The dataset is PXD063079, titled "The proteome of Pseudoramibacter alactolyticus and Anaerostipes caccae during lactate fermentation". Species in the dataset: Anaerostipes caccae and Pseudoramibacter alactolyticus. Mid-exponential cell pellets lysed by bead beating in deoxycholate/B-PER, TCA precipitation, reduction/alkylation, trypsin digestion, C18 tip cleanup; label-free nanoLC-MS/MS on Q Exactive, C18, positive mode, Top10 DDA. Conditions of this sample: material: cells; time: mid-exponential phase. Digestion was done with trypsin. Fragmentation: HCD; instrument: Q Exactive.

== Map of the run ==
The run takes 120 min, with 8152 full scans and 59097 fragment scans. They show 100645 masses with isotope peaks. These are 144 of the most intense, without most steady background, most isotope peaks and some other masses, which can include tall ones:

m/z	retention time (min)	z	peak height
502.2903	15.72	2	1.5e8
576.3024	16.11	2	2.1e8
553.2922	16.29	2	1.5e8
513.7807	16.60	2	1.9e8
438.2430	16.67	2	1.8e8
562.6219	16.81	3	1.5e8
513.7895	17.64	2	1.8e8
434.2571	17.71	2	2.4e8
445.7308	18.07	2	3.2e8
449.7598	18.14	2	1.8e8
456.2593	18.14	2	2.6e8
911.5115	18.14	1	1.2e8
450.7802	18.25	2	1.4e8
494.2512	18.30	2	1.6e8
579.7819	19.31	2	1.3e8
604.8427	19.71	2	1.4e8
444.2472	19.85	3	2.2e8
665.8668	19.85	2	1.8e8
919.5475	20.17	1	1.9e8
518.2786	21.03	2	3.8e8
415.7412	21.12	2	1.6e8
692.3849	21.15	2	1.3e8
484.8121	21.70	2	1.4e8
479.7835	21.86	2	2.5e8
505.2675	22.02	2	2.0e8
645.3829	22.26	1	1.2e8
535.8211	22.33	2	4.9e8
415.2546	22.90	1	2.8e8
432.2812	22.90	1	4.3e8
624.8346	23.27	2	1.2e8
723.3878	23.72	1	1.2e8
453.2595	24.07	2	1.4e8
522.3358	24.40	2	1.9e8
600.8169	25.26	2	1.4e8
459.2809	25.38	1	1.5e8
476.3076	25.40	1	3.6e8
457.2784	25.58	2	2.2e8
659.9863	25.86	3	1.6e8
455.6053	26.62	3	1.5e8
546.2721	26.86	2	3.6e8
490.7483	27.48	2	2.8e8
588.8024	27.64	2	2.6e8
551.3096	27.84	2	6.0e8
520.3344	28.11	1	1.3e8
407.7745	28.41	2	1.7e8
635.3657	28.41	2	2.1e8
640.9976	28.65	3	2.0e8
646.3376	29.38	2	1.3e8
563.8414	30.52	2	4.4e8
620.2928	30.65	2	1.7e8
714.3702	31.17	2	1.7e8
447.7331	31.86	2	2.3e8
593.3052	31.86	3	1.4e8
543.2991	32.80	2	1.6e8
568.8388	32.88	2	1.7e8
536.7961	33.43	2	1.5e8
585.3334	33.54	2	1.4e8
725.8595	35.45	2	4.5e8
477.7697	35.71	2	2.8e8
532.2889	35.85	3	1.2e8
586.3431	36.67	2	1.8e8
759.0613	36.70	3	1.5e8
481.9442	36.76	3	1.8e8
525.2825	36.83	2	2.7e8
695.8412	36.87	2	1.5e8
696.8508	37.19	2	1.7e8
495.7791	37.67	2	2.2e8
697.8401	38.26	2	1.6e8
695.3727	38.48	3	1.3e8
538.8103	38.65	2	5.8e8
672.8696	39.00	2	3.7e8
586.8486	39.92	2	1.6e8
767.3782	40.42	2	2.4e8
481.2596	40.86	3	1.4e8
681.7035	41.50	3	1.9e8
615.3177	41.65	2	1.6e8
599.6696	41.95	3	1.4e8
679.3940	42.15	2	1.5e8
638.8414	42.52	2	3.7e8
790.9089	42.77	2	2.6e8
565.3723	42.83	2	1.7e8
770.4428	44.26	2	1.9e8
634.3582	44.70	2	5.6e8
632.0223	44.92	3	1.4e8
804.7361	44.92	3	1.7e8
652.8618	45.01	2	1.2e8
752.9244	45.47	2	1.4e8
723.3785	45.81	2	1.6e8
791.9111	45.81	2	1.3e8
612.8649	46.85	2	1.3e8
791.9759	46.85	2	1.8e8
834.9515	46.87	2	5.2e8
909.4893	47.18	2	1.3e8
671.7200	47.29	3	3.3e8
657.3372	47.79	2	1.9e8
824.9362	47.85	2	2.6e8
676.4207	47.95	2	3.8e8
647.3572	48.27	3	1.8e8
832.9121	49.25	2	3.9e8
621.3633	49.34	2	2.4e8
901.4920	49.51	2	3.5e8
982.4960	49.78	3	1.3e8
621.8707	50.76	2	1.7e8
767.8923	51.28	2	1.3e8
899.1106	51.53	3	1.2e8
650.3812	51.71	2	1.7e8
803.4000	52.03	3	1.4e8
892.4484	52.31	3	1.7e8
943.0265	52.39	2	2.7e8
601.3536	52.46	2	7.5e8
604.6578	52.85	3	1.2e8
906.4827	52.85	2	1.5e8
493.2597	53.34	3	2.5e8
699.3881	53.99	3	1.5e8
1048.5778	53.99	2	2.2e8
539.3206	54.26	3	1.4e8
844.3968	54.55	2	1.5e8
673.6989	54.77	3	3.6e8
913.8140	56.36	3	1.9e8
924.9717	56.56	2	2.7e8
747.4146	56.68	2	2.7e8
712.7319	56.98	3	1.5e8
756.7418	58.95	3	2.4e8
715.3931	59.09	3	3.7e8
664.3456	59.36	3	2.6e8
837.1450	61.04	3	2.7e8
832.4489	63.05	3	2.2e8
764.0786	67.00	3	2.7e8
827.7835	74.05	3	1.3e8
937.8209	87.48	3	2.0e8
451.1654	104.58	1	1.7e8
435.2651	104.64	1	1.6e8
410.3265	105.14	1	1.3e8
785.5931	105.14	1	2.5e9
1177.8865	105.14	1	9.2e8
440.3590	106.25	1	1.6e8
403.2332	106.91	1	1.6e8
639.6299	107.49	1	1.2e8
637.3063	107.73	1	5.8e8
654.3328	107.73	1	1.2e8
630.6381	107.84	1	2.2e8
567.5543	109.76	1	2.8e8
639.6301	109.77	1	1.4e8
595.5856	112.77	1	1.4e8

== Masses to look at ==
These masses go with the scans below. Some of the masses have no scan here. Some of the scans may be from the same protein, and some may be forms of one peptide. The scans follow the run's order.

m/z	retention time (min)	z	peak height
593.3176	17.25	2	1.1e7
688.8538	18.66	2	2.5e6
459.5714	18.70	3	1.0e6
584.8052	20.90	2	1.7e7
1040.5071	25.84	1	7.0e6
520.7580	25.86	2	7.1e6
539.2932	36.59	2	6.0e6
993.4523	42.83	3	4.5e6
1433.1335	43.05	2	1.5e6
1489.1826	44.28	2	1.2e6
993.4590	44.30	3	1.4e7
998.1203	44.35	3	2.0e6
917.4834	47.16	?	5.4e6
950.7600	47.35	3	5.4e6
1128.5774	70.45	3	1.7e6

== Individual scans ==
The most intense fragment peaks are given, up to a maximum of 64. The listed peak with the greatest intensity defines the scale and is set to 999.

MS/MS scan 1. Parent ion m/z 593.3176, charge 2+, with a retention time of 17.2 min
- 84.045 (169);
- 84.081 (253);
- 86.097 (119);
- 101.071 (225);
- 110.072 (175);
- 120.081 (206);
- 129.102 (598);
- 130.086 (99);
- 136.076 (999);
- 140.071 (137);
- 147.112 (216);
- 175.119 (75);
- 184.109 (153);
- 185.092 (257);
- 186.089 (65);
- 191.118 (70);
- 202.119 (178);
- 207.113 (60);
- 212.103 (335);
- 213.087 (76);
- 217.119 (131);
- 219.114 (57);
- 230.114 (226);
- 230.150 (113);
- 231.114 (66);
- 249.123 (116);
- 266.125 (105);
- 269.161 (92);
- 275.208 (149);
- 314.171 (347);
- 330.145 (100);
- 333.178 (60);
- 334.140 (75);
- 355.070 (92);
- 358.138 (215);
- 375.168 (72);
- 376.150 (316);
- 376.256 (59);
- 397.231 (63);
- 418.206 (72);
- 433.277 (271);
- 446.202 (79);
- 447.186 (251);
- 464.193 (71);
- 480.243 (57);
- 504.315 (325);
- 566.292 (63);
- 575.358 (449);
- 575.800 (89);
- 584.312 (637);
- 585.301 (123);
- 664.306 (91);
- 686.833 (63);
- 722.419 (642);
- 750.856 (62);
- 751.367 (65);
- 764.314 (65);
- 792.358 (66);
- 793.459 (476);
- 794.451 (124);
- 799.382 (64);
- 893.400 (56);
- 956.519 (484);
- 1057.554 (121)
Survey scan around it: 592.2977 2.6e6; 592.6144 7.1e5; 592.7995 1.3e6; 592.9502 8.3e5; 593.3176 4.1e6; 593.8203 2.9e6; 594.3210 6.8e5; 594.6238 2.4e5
Fragment ions: 147.112 y1 | 275.208 y2 | 376.256 y3 | 433.277 y4 | 504.315 y5 | 722.419 y7 | 793.459 y8 | 397.231 y8²⁺ | 956.519 y9 | 230.114 b2 | 129.102 y1-H2O | 130.086 y1-NH3 | 212.103 b2-H2O | 213.087 b2-NH3 | 375.168 b3-H2O | 376.150 b3-NH3 | 446.202 b4-H2O | 447.186 b4-NH3 | 664.306 b6-H2O | 101.071 a1 | 202.119 a2 | 584.312 parent-H2O²⁺ | 191.118 int AF-CO | 219.114 int AF | 230.150 int TK | 84.045 imm Q-NH3 | 84.081 imm K-NH3 | 120.081 imm F | 136.076 imm Y
Best candidate: QTYAFAAGTKK
Conf.: 99%

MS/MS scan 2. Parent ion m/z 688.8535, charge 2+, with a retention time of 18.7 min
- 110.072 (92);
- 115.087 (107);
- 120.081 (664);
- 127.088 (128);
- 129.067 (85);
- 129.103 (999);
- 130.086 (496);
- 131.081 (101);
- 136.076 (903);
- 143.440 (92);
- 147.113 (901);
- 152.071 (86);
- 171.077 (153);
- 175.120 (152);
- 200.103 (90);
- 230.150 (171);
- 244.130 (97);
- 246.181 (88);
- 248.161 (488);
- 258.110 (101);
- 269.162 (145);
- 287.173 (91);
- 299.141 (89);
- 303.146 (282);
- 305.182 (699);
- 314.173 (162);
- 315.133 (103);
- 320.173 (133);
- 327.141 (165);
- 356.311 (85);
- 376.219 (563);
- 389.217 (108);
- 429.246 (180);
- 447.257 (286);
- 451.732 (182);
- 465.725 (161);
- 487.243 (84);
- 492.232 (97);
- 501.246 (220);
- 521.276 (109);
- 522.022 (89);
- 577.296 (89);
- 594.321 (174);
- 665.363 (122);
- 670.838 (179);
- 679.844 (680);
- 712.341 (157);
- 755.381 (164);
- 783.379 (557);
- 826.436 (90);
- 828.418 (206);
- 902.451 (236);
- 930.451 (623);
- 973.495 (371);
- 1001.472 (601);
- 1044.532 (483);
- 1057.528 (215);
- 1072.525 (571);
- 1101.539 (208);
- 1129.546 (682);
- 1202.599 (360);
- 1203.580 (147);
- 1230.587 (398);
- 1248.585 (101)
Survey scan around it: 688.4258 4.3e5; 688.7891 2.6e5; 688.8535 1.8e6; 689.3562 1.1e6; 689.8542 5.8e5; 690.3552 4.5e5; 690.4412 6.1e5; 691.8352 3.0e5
Fragment ions: 147.113 y1 | 248.161 y2 | 305.182 y3 | 376.219 y4 | 447.257 y5 | 594.321 y6 | 665.363 y7 | 828.418 y8 | 1057.528 y10 | 320.173 b2 | 712.341 b5 | 783.379 b6 | 930.451 b7 | 465.725 b7²⁺ | 1001.472 b8 | 501.246 b8²⁺ | 1072.525 b9 | 1129.546 b10 | 1230.587 b11 | 129.103 y1-H2O | 130.086 y1-NH3 | 230.150 y2-H2O | 287.173 y3-H2O | 429.246 y5-H2O | 577.296 y6-NH3 | 303.146 b2-NH3 | 755.381 a6 | 902.451 a7 | 973.495 a8 | 1044.532 a9 | 1202.599 a11 | 679.844 parent-H2O²⁺ | 129.067 int AG | 200.103 int AAG | 120.081 imm F | 136.076 imm Y
Best candidate: YRQTYAFAAGTK
Conf.: 99%

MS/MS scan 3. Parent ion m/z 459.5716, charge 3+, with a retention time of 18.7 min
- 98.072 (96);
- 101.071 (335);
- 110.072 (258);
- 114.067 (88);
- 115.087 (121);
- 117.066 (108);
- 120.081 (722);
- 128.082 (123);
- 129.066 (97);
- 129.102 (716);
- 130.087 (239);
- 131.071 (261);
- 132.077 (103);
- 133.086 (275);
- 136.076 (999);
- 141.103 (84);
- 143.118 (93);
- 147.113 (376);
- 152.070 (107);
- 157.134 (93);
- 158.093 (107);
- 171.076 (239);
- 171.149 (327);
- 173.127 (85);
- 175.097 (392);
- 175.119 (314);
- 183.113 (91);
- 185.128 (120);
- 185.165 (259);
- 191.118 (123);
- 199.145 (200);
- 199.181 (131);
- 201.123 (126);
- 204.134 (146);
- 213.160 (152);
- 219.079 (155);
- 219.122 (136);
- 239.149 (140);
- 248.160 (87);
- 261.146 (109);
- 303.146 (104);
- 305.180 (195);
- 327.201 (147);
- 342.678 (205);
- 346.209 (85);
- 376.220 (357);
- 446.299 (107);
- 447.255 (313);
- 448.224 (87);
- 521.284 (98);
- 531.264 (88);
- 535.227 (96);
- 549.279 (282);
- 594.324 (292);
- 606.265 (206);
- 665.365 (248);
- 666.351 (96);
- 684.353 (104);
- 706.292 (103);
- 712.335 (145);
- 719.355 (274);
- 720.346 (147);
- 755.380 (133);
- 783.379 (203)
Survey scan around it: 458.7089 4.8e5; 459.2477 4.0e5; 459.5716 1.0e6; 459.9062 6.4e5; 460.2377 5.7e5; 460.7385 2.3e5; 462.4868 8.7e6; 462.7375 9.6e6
The same neutral mass as scan 2, in a different charge state and at about the same time. The peaks in common include scan 2's b6, y1, y2, y3, y4, y5, y6 and y7.
Fragment ions: 147.113 y1 | 248.160 y2 | 305.180 y3 | 376.220 y4 | 447.255 y5 | 594.324 y6 | 665.365 y7 | 448.224 b3 | 549.279 b4 | 712.335 b5 | 783.379 b6 | 129.102 y1-H2O | 130.087 y1-NH3 | 303.146 b2-NH3 | 531.264 b4-H2O | 521.284 a4 | 755.380 a6 | 101.071 imm Q | 120.081 imm F | 136.076 imm Y
Best candidate: YRQTYAFAAGTK
Conf.: 99%

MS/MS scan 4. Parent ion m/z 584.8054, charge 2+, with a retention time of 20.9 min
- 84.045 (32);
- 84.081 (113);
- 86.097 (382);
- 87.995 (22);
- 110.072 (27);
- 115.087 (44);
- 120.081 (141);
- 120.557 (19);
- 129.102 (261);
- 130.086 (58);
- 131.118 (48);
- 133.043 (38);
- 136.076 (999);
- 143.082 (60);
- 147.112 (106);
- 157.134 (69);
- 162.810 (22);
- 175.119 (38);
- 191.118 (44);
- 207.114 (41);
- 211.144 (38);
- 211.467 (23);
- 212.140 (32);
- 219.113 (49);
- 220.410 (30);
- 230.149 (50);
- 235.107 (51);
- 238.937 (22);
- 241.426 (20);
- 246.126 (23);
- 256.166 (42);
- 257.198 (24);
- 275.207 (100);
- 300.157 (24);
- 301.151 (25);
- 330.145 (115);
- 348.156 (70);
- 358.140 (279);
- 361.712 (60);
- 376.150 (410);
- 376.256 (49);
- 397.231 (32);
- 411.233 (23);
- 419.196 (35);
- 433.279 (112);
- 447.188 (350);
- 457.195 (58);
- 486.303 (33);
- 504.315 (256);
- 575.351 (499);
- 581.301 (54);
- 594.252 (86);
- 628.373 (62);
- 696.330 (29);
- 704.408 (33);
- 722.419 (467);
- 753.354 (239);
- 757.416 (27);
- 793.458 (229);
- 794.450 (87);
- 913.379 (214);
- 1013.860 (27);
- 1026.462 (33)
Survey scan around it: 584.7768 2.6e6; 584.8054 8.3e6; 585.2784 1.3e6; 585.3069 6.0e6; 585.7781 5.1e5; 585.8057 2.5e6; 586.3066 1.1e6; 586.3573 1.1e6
Against scan 1, the neutral mass is about 17.02 Da lighter. The peaks in common include scan 1's y1, y2, y3, y4, y5, y7, y8 and y8²⁺.
Fragment ions: 147.112 y1 | 275.207 y2 | 376.256 y3 | 433.279 y4 | 504.315 y5 | 575.351 y6 | 722.419 y7 | 361.712 y7²⁺ | 793.458 y8 | 397.231 y8²⁺ | 376.150 b3 | 447.188 b4 | 594.252 b5 | 129.102 y1-H2O | 130.086 y1-NH3 | 257.198 y2-H2O | 486.303 y5-H2O | 704.408 y7-H2O | 358.140 b3-H2O | 84.045 a1 | 348.156 a3 | 419.196 a4 | 191.118 int AF-CO | 207.114 int YA-CO | 212.140 int TK-H2O | 219.113 int AF | 230.149 int TK | 235.107 int YA | 301.151 int AAGT | 84.081 imm K-NH3 | 120.081 imm F | 136.076 imm Y
Best candidate: (pyro)-QTYAFAAGTKK
Conf.: 99%
Probably co-isolated: AALC(cam)GDTFSAR/2 at m/z 584.77, with 143.082 b2 | 175.119 y1 | 256.166 b3 | 581.301 y5 | 696.330 y6 | 753.354 y7 | 913.379 y8 | 1026.462 y9

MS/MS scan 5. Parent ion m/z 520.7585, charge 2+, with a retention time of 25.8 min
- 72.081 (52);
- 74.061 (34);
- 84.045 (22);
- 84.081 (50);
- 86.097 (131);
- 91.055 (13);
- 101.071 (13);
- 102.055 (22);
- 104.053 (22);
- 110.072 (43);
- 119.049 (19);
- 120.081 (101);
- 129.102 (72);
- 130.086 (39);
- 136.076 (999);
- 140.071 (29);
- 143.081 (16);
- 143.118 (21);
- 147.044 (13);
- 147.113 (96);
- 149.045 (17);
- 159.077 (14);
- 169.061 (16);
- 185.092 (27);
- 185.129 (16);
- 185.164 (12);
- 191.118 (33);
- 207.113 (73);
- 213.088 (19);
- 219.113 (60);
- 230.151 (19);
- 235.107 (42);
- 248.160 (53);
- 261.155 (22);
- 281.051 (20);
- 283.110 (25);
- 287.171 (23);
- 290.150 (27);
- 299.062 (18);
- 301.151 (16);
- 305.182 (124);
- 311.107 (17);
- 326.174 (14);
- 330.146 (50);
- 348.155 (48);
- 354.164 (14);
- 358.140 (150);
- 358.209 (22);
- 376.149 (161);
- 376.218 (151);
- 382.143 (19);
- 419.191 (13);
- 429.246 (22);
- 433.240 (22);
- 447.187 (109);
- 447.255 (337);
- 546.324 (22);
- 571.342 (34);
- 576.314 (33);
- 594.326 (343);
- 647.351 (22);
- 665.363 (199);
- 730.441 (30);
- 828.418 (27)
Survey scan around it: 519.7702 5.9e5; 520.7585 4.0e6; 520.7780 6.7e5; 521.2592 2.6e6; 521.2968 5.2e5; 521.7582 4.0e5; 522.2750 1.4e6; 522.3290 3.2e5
Relative to scan 4, the neutral mass is about 128.09 Da lighter. Recurring here: that scan's b3, b4 and y1. Shifted by that mass: that scan's y3 to 248.160 (y2 here), y4 to 305.182 (y3 here), y5 to 376.218 (y4 here), y6 to 447.255 (y5 here), y7 to 594.326 (y6 here).
Fragment ions: 147.113 y1 | 248.160 y2 | 305.182 y3 | 376.218 y4 | 447.255 y5 | 594.326 y6 | 665.363 y7 | 828.418 y8 | 213.088 b2 | 376.149 b3 | 447.187 b4 | 129.102 y1-H2O | 130.086 y1-NH3 | 230.151 y2-H2O | 287.171 y3-H2O | 358.209 y4-H2O | 429.246 y5-H2O | 576.314 y6-H2O | 647.351 y7-H2O | 358.140 b3-H2O | 84.045 a1 | 185.092 a2 | 348.155 a3 | 419.191 a4 | 143.081 int AA | 159.077 int GT | 191.118 int AF-CO | 207.113 int YA-CO | 219.113 int AF | 235.107 int YA | 290.150 int AFA | 301.151 int AAGT | 74.061 imm T | 84.081 imm K-NH3 | 101.071 imm Q | 120.081 imm F | 136.076 imm Y
Best candidate: (pyro)-QTYAFAAGTK
Conf.: 99%
Probably co-isolated: M(ox)YAIIATGGK/2 at m/z 520.78, with 261.155 y3 | 311.107 b2 | 382.143 b3 | 433.240 y5 | 546.324 y6 | 730.441 y8

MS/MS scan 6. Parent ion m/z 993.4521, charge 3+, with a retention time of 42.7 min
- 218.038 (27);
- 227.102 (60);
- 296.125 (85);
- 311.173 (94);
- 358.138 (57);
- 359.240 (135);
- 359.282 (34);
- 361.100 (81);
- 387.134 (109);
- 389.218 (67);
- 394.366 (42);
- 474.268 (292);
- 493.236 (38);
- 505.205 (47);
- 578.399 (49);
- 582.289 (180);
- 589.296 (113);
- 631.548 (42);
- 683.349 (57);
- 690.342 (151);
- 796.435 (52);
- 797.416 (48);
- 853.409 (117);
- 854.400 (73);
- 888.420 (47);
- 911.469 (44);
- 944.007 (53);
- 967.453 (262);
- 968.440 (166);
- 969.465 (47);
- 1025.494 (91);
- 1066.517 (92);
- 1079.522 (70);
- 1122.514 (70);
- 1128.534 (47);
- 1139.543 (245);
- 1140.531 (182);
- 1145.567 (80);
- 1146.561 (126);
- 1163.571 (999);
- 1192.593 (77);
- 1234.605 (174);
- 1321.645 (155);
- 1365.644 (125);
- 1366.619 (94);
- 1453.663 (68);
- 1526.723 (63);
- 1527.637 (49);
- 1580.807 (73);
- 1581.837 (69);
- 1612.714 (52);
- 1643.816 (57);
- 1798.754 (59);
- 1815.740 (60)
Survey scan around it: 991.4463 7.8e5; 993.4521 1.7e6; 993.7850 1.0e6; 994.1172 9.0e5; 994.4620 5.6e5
Fragment ions: 359.240 y3 | 474.268 y4 | 589.296 y5 | 690.342 y6 | 853.409 y7 | 967.453 y8 | 1066.517 y9 | 1163.571 y10 | 582.289 y10²⁺ | 1234.605 y11 | 1321.645 y12 | 1612.714 y14 | 683.349 b5 | 796.435 b6 | 1025.494 b8 | 1139.543 b9 | 1365.644 b11 | 1366.619 b23²⁺ | 1145.567 y10-H2O | 1146.561 y10-NH3 | 1122.514 b9-NH3 | 227.102 int PE | 311.173 int PVN | 387.134 int PEC(cam)
Best candidate: KLYDYLNDNPEC(cam)MSAPVNYTN(deam)DIAR selected as M+1
Conf.: 90%

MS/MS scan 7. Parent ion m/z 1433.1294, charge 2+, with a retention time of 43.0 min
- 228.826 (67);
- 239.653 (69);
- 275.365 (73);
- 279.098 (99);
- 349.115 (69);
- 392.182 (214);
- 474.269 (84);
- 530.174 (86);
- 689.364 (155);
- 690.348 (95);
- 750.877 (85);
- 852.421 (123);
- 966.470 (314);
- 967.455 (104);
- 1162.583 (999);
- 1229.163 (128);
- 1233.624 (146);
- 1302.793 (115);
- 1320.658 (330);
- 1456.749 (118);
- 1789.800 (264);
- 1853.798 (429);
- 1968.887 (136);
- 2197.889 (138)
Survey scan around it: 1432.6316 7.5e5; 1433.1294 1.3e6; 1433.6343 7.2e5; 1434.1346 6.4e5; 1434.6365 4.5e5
Fragment ions: 474.269 y4 | 689.364 y6 | 852.421 y7 | 966.470 y8 | 1162.583 y10 | 1233.624 y11 | 1320.658 y12 | 1853.798 y16 | 2197.889 y19 | 392.182 b3 | 279.098 int YD
Best candidate: LYDYLNDN(deam)PEC(cam)M(ox)SAPVNYTNDIAR
Conf.: 50%
Competing matches: LYDYLN(deam)DNPEC(cam)M(ox)SAPVNYTNDIAR, probability 20%; LYDYLNDNPEC(cam)M(ox)SAPVNYTNDIAR selected as M+1, probability 15%; anything else, probability 15%
A deamidated peptide is hard to tell from a heavier isotope of the unmodified one.

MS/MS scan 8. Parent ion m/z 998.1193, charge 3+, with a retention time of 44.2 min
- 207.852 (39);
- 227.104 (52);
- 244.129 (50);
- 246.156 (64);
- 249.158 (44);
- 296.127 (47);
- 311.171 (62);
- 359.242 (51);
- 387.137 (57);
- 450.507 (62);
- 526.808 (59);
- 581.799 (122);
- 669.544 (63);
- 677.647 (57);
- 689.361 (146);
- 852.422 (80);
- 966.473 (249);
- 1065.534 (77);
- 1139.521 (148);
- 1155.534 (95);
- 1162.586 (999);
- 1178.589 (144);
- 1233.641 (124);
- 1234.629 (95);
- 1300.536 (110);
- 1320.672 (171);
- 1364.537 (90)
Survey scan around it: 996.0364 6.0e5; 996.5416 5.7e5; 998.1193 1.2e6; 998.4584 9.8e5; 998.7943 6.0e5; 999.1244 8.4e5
Fragment ions: 246.156 y2 | 359.242 y3 | 689.361 y6 | 852.422 y7 | 966.473 y8 | 1065.534 y9 | 1162.586 y10 | 581.799 y10²⁺ | 1233.641 y11 | 1320.672 y12 | 1155.534 y20²⁺ | 1139.521 b9 | 227.104 int PE | 311.171 int PVN | 387.137 int PEC(cam)
Best candidate: KLYDYLNDNPEC(cam)M(ox)SAPVNYTNDIAR
Conf.: 90%

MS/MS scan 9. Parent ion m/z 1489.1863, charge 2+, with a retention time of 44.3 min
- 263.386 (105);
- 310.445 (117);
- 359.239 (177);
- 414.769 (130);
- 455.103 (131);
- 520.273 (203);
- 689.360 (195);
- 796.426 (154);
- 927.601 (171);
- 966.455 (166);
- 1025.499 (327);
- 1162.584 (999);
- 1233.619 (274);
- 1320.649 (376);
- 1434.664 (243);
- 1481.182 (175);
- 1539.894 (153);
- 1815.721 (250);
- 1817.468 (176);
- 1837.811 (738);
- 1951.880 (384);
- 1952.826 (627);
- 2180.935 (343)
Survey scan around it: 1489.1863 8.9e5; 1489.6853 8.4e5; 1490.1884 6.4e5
Fragment ions: 359.239 y3 | 689.360 y6 | 966.455 y8 | 1162.584 y10 | 1233.619 y11 | 1320.649 y12 | 1837.811 y16 | 1951.880 y17 | 2180.935 y19 | 520.273 b4 | 796.426 b6 | 1025.499 b8 | 1434.664 y13-NH3
Best candidate: KLYDYLNDNPEC(cam)MSAPVNYTNDIAR selected as M+1
Conf.: 90%

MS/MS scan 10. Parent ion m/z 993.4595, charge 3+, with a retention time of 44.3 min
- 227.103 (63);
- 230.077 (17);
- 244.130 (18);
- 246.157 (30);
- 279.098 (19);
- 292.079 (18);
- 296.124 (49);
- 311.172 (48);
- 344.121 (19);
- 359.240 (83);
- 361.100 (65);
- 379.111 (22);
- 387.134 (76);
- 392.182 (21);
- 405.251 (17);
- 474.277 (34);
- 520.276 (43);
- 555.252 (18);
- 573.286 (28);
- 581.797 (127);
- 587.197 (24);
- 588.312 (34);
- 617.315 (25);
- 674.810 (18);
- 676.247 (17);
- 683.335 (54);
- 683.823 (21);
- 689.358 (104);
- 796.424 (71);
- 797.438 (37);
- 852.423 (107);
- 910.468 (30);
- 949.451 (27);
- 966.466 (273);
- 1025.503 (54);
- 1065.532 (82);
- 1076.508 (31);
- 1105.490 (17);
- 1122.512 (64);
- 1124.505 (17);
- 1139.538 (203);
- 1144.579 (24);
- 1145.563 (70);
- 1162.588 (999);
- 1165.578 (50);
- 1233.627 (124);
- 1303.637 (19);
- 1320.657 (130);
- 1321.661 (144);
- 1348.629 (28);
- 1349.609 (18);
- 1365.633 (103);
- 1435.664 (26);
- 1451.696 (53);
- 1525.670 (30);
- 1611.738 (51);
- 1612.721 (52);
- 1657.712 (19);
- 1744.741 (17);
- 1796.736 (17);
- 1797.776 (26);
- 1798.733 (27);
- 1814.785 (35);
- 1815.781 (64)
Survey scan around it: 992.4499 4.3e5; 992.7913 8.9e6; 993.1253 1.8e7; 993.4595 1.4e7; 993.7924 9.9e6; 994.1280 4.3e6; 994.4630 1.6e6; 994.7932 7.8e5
Fragment ions: 246.157 y2 | 359.240 y3 | 588.312 y5 | 689.358 y6 | 852.423 y7 | 966.466 y8 | 1065.532 y9 | 1162.588 y10 | 581.797 y10²⁺ | 1233.627 y11 | 617.315 y11²⁺ | 1320.657 y12 | 1451.696 y13 | 1611.738 y14 | 405.251 b3 | 520.276 b4 | 683.335 b5 | 796.424 b6 | 910.468 b7 | 1025.503 b8 | 1139.538 b9 | 1365.633 b11 | 1525.670 b12 | 1814.785 b15 | 1144.579 y10-H2O | 1145.563 y10-NH3 | 573.286 y10-NH3²⁺ | 1303.637 y12-NH3 | 1122.512 b9-NH3 | 674.810 b11-NH3²⁺ | 227.103 int PE | 230.077 int ND | 279.098 int YD | 292.079 int C(cam)M | 311.172 int PVN | 344.121 int NDN | 361.100 int C(cam)MS-H2O | 379.111 int C(cam)MS | 387.134 int PEC(cam) | 392.182 int LYD | 676.247 int PEC(cam)MSA | 1321.661 y12 M+1 | 1815.781 b15 M+1
Best candidate: KLYDYLNDNPEC(cam)MSAPVNYTNDIAR selected as M+2
Conf.: 99%

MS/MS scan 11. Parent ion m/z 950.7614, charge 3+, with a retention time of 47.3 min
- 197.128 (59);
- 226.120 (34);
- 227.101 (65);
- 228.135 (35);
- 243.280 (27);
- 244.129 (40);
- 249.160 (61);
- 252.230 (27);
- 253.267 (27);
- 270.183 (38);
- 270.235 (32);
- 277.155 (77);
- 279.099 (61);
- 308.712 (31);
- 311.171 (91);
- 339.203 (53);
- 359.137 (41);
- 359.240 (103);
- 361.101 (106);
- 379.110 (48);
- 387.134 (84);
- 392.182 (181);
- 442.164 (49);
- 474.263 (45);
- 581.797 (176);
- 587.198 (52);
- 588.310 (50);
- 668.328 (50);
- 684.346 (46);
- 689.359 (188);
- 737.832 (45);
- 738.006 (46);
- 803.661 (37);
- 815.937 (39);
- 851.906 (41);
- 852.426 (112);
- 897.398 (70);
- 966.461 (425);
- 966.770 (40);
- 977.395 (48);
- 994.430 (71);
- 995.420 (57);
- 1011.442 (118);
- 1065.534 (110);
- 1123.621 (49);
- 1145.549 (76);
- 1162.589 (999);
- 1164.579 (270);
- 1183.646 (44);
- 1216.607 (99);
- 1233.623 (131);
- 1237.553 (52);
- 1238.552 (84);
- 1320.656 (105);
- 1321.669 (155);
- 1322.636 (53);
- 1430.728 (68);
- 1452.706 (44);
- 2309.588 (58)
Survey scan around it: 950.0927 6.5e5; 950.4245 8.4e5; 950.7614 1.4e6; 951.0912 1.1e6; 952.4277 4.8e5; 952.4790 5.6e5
Fragment ions: 359.240 y3 | 474.263 y4 | 588.310 y5 | 689.359 y6 | 852.426 y7 | 966.461 y8 | 1065.534 y9 | 1162.589 y10 | 581.797 y10²⁺ | 1233.623 y11 | 1320.656 y12 | 277.155 b2 | 392.182 b3 | 668.328 b5 | 897.398 b7 | 1011.442 b8 | 1145.549 y10-NH3 | 1216.607 y11-NH3 | 249.160 a2 | 197.128 int PV | 227.101 int PE | 228.135 int LN | 279.099 int YD | 311.171 int PVN | 361.101 int C(cam)MS-H2O | 379.110 int C(cam)MS | 387.134 int PEC(cam) | 442.164 int YDY | 1321.669 y12 M+1
Best candidate: LYDYLNDNPEC(cam)MSAPVNYTNDIAR selected as M+2
Conf.: 99%

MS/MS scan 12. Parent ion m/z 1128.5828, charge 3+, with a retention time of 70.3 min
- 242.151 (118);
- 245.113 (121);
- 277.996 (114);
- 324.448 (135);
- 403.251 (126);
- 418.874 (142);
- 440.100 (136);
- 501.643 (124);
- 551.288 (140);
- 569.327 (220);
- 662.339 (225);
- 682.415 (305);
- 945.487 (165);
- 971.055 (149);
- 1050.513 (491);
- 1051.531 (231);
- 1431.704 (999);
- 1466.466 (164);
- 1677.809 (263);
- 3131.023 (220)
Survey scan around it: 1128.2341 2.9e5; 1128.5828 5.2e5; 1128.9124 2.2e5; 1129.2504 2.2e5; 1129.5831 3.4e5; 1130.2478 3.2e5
Fragment ions: 662.339 y6 | 1050.513 y10 | 1431.704 y14 | 569.327 b5 | 682.415 b6 | 242.151 int QI
Best candidate: LIVDQIPNGAC(cam)LQLGIGGMPNAVGSMIAESDLK selected as M+2
Conf.: 45%
Competing matches: LIVDQIPN(deam)GAC(cam)LQLGIGGMPNAVGSMIAESDLK selected as M+1, probability 15%; anything else, probability 40%
A deamidated peptide is hard to tell from a heavier isotope of the unmodified one.

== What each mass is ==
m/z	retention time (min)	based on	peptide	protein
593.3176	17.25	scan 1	QTYAFAAGTKK	ANACAC_01149
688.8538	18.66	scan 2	YRQTYAFAAGTK	ANACAC_01149
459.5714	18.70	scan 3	YRQTYAFAAGTK	ANACAC_01149
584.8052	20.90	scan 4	(pyro)-QTYAFAAGTKK	ANACAC_01149
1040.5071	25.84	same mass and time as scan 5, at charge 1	(pyro)-QTYAFAAGTK	ANACAC_01149
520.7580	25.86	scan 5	(pyro)-QTYAFAAGTK	ANACAC_01149
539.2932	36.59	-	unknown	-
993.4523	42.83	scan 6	KLYDYLNDNPEC(cam)MSAPVNYTN(deam)DIAR selected as M+1	ANACAC_01149
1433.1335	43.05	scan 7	LYDYLNDN(deam)PEC(cam)M(ox)SAPVNYTNDIAR (uncertain)	ANACAC_01149
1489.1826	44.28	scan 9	KLYDYLNDNPEC(cam)MSAPVNYTNDIAR selected as M+1	ANACAC_01149
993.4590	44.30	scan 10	KLYDYLNDNPEC(cam)MSAPVNYTNDIAR selected as M+2	ANACAC_01149
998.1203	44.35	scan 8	KLYDYLNDNPEC(cam)M(ox)SAPVNYTNDIAR	ANACAC_01149
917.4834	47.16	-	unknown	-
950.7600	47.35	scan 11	LYDYLNDNPEC(cam)MSAPVNYTNDIAR selected as M+2	ANACAC_01149
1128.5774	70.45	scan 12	LIVDQIPNGAC(cam)LQLGIGGMPNAVGSMIAESDLK selected as M+2 (only a guess)	ANACAC_01149, if the peptide is right

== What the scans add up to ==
- Scans 1, 2, 3, 4, 5, 6, 7, 8, 9, 10 and 11: 5 peptides of Butyryl-CoA:acetate CoA-transferase (ANACAC_01149, B0MC58, Anaerostipes caccae). These scans cover residues 270-306 of its 446 residues. Scan 12 may belong here too.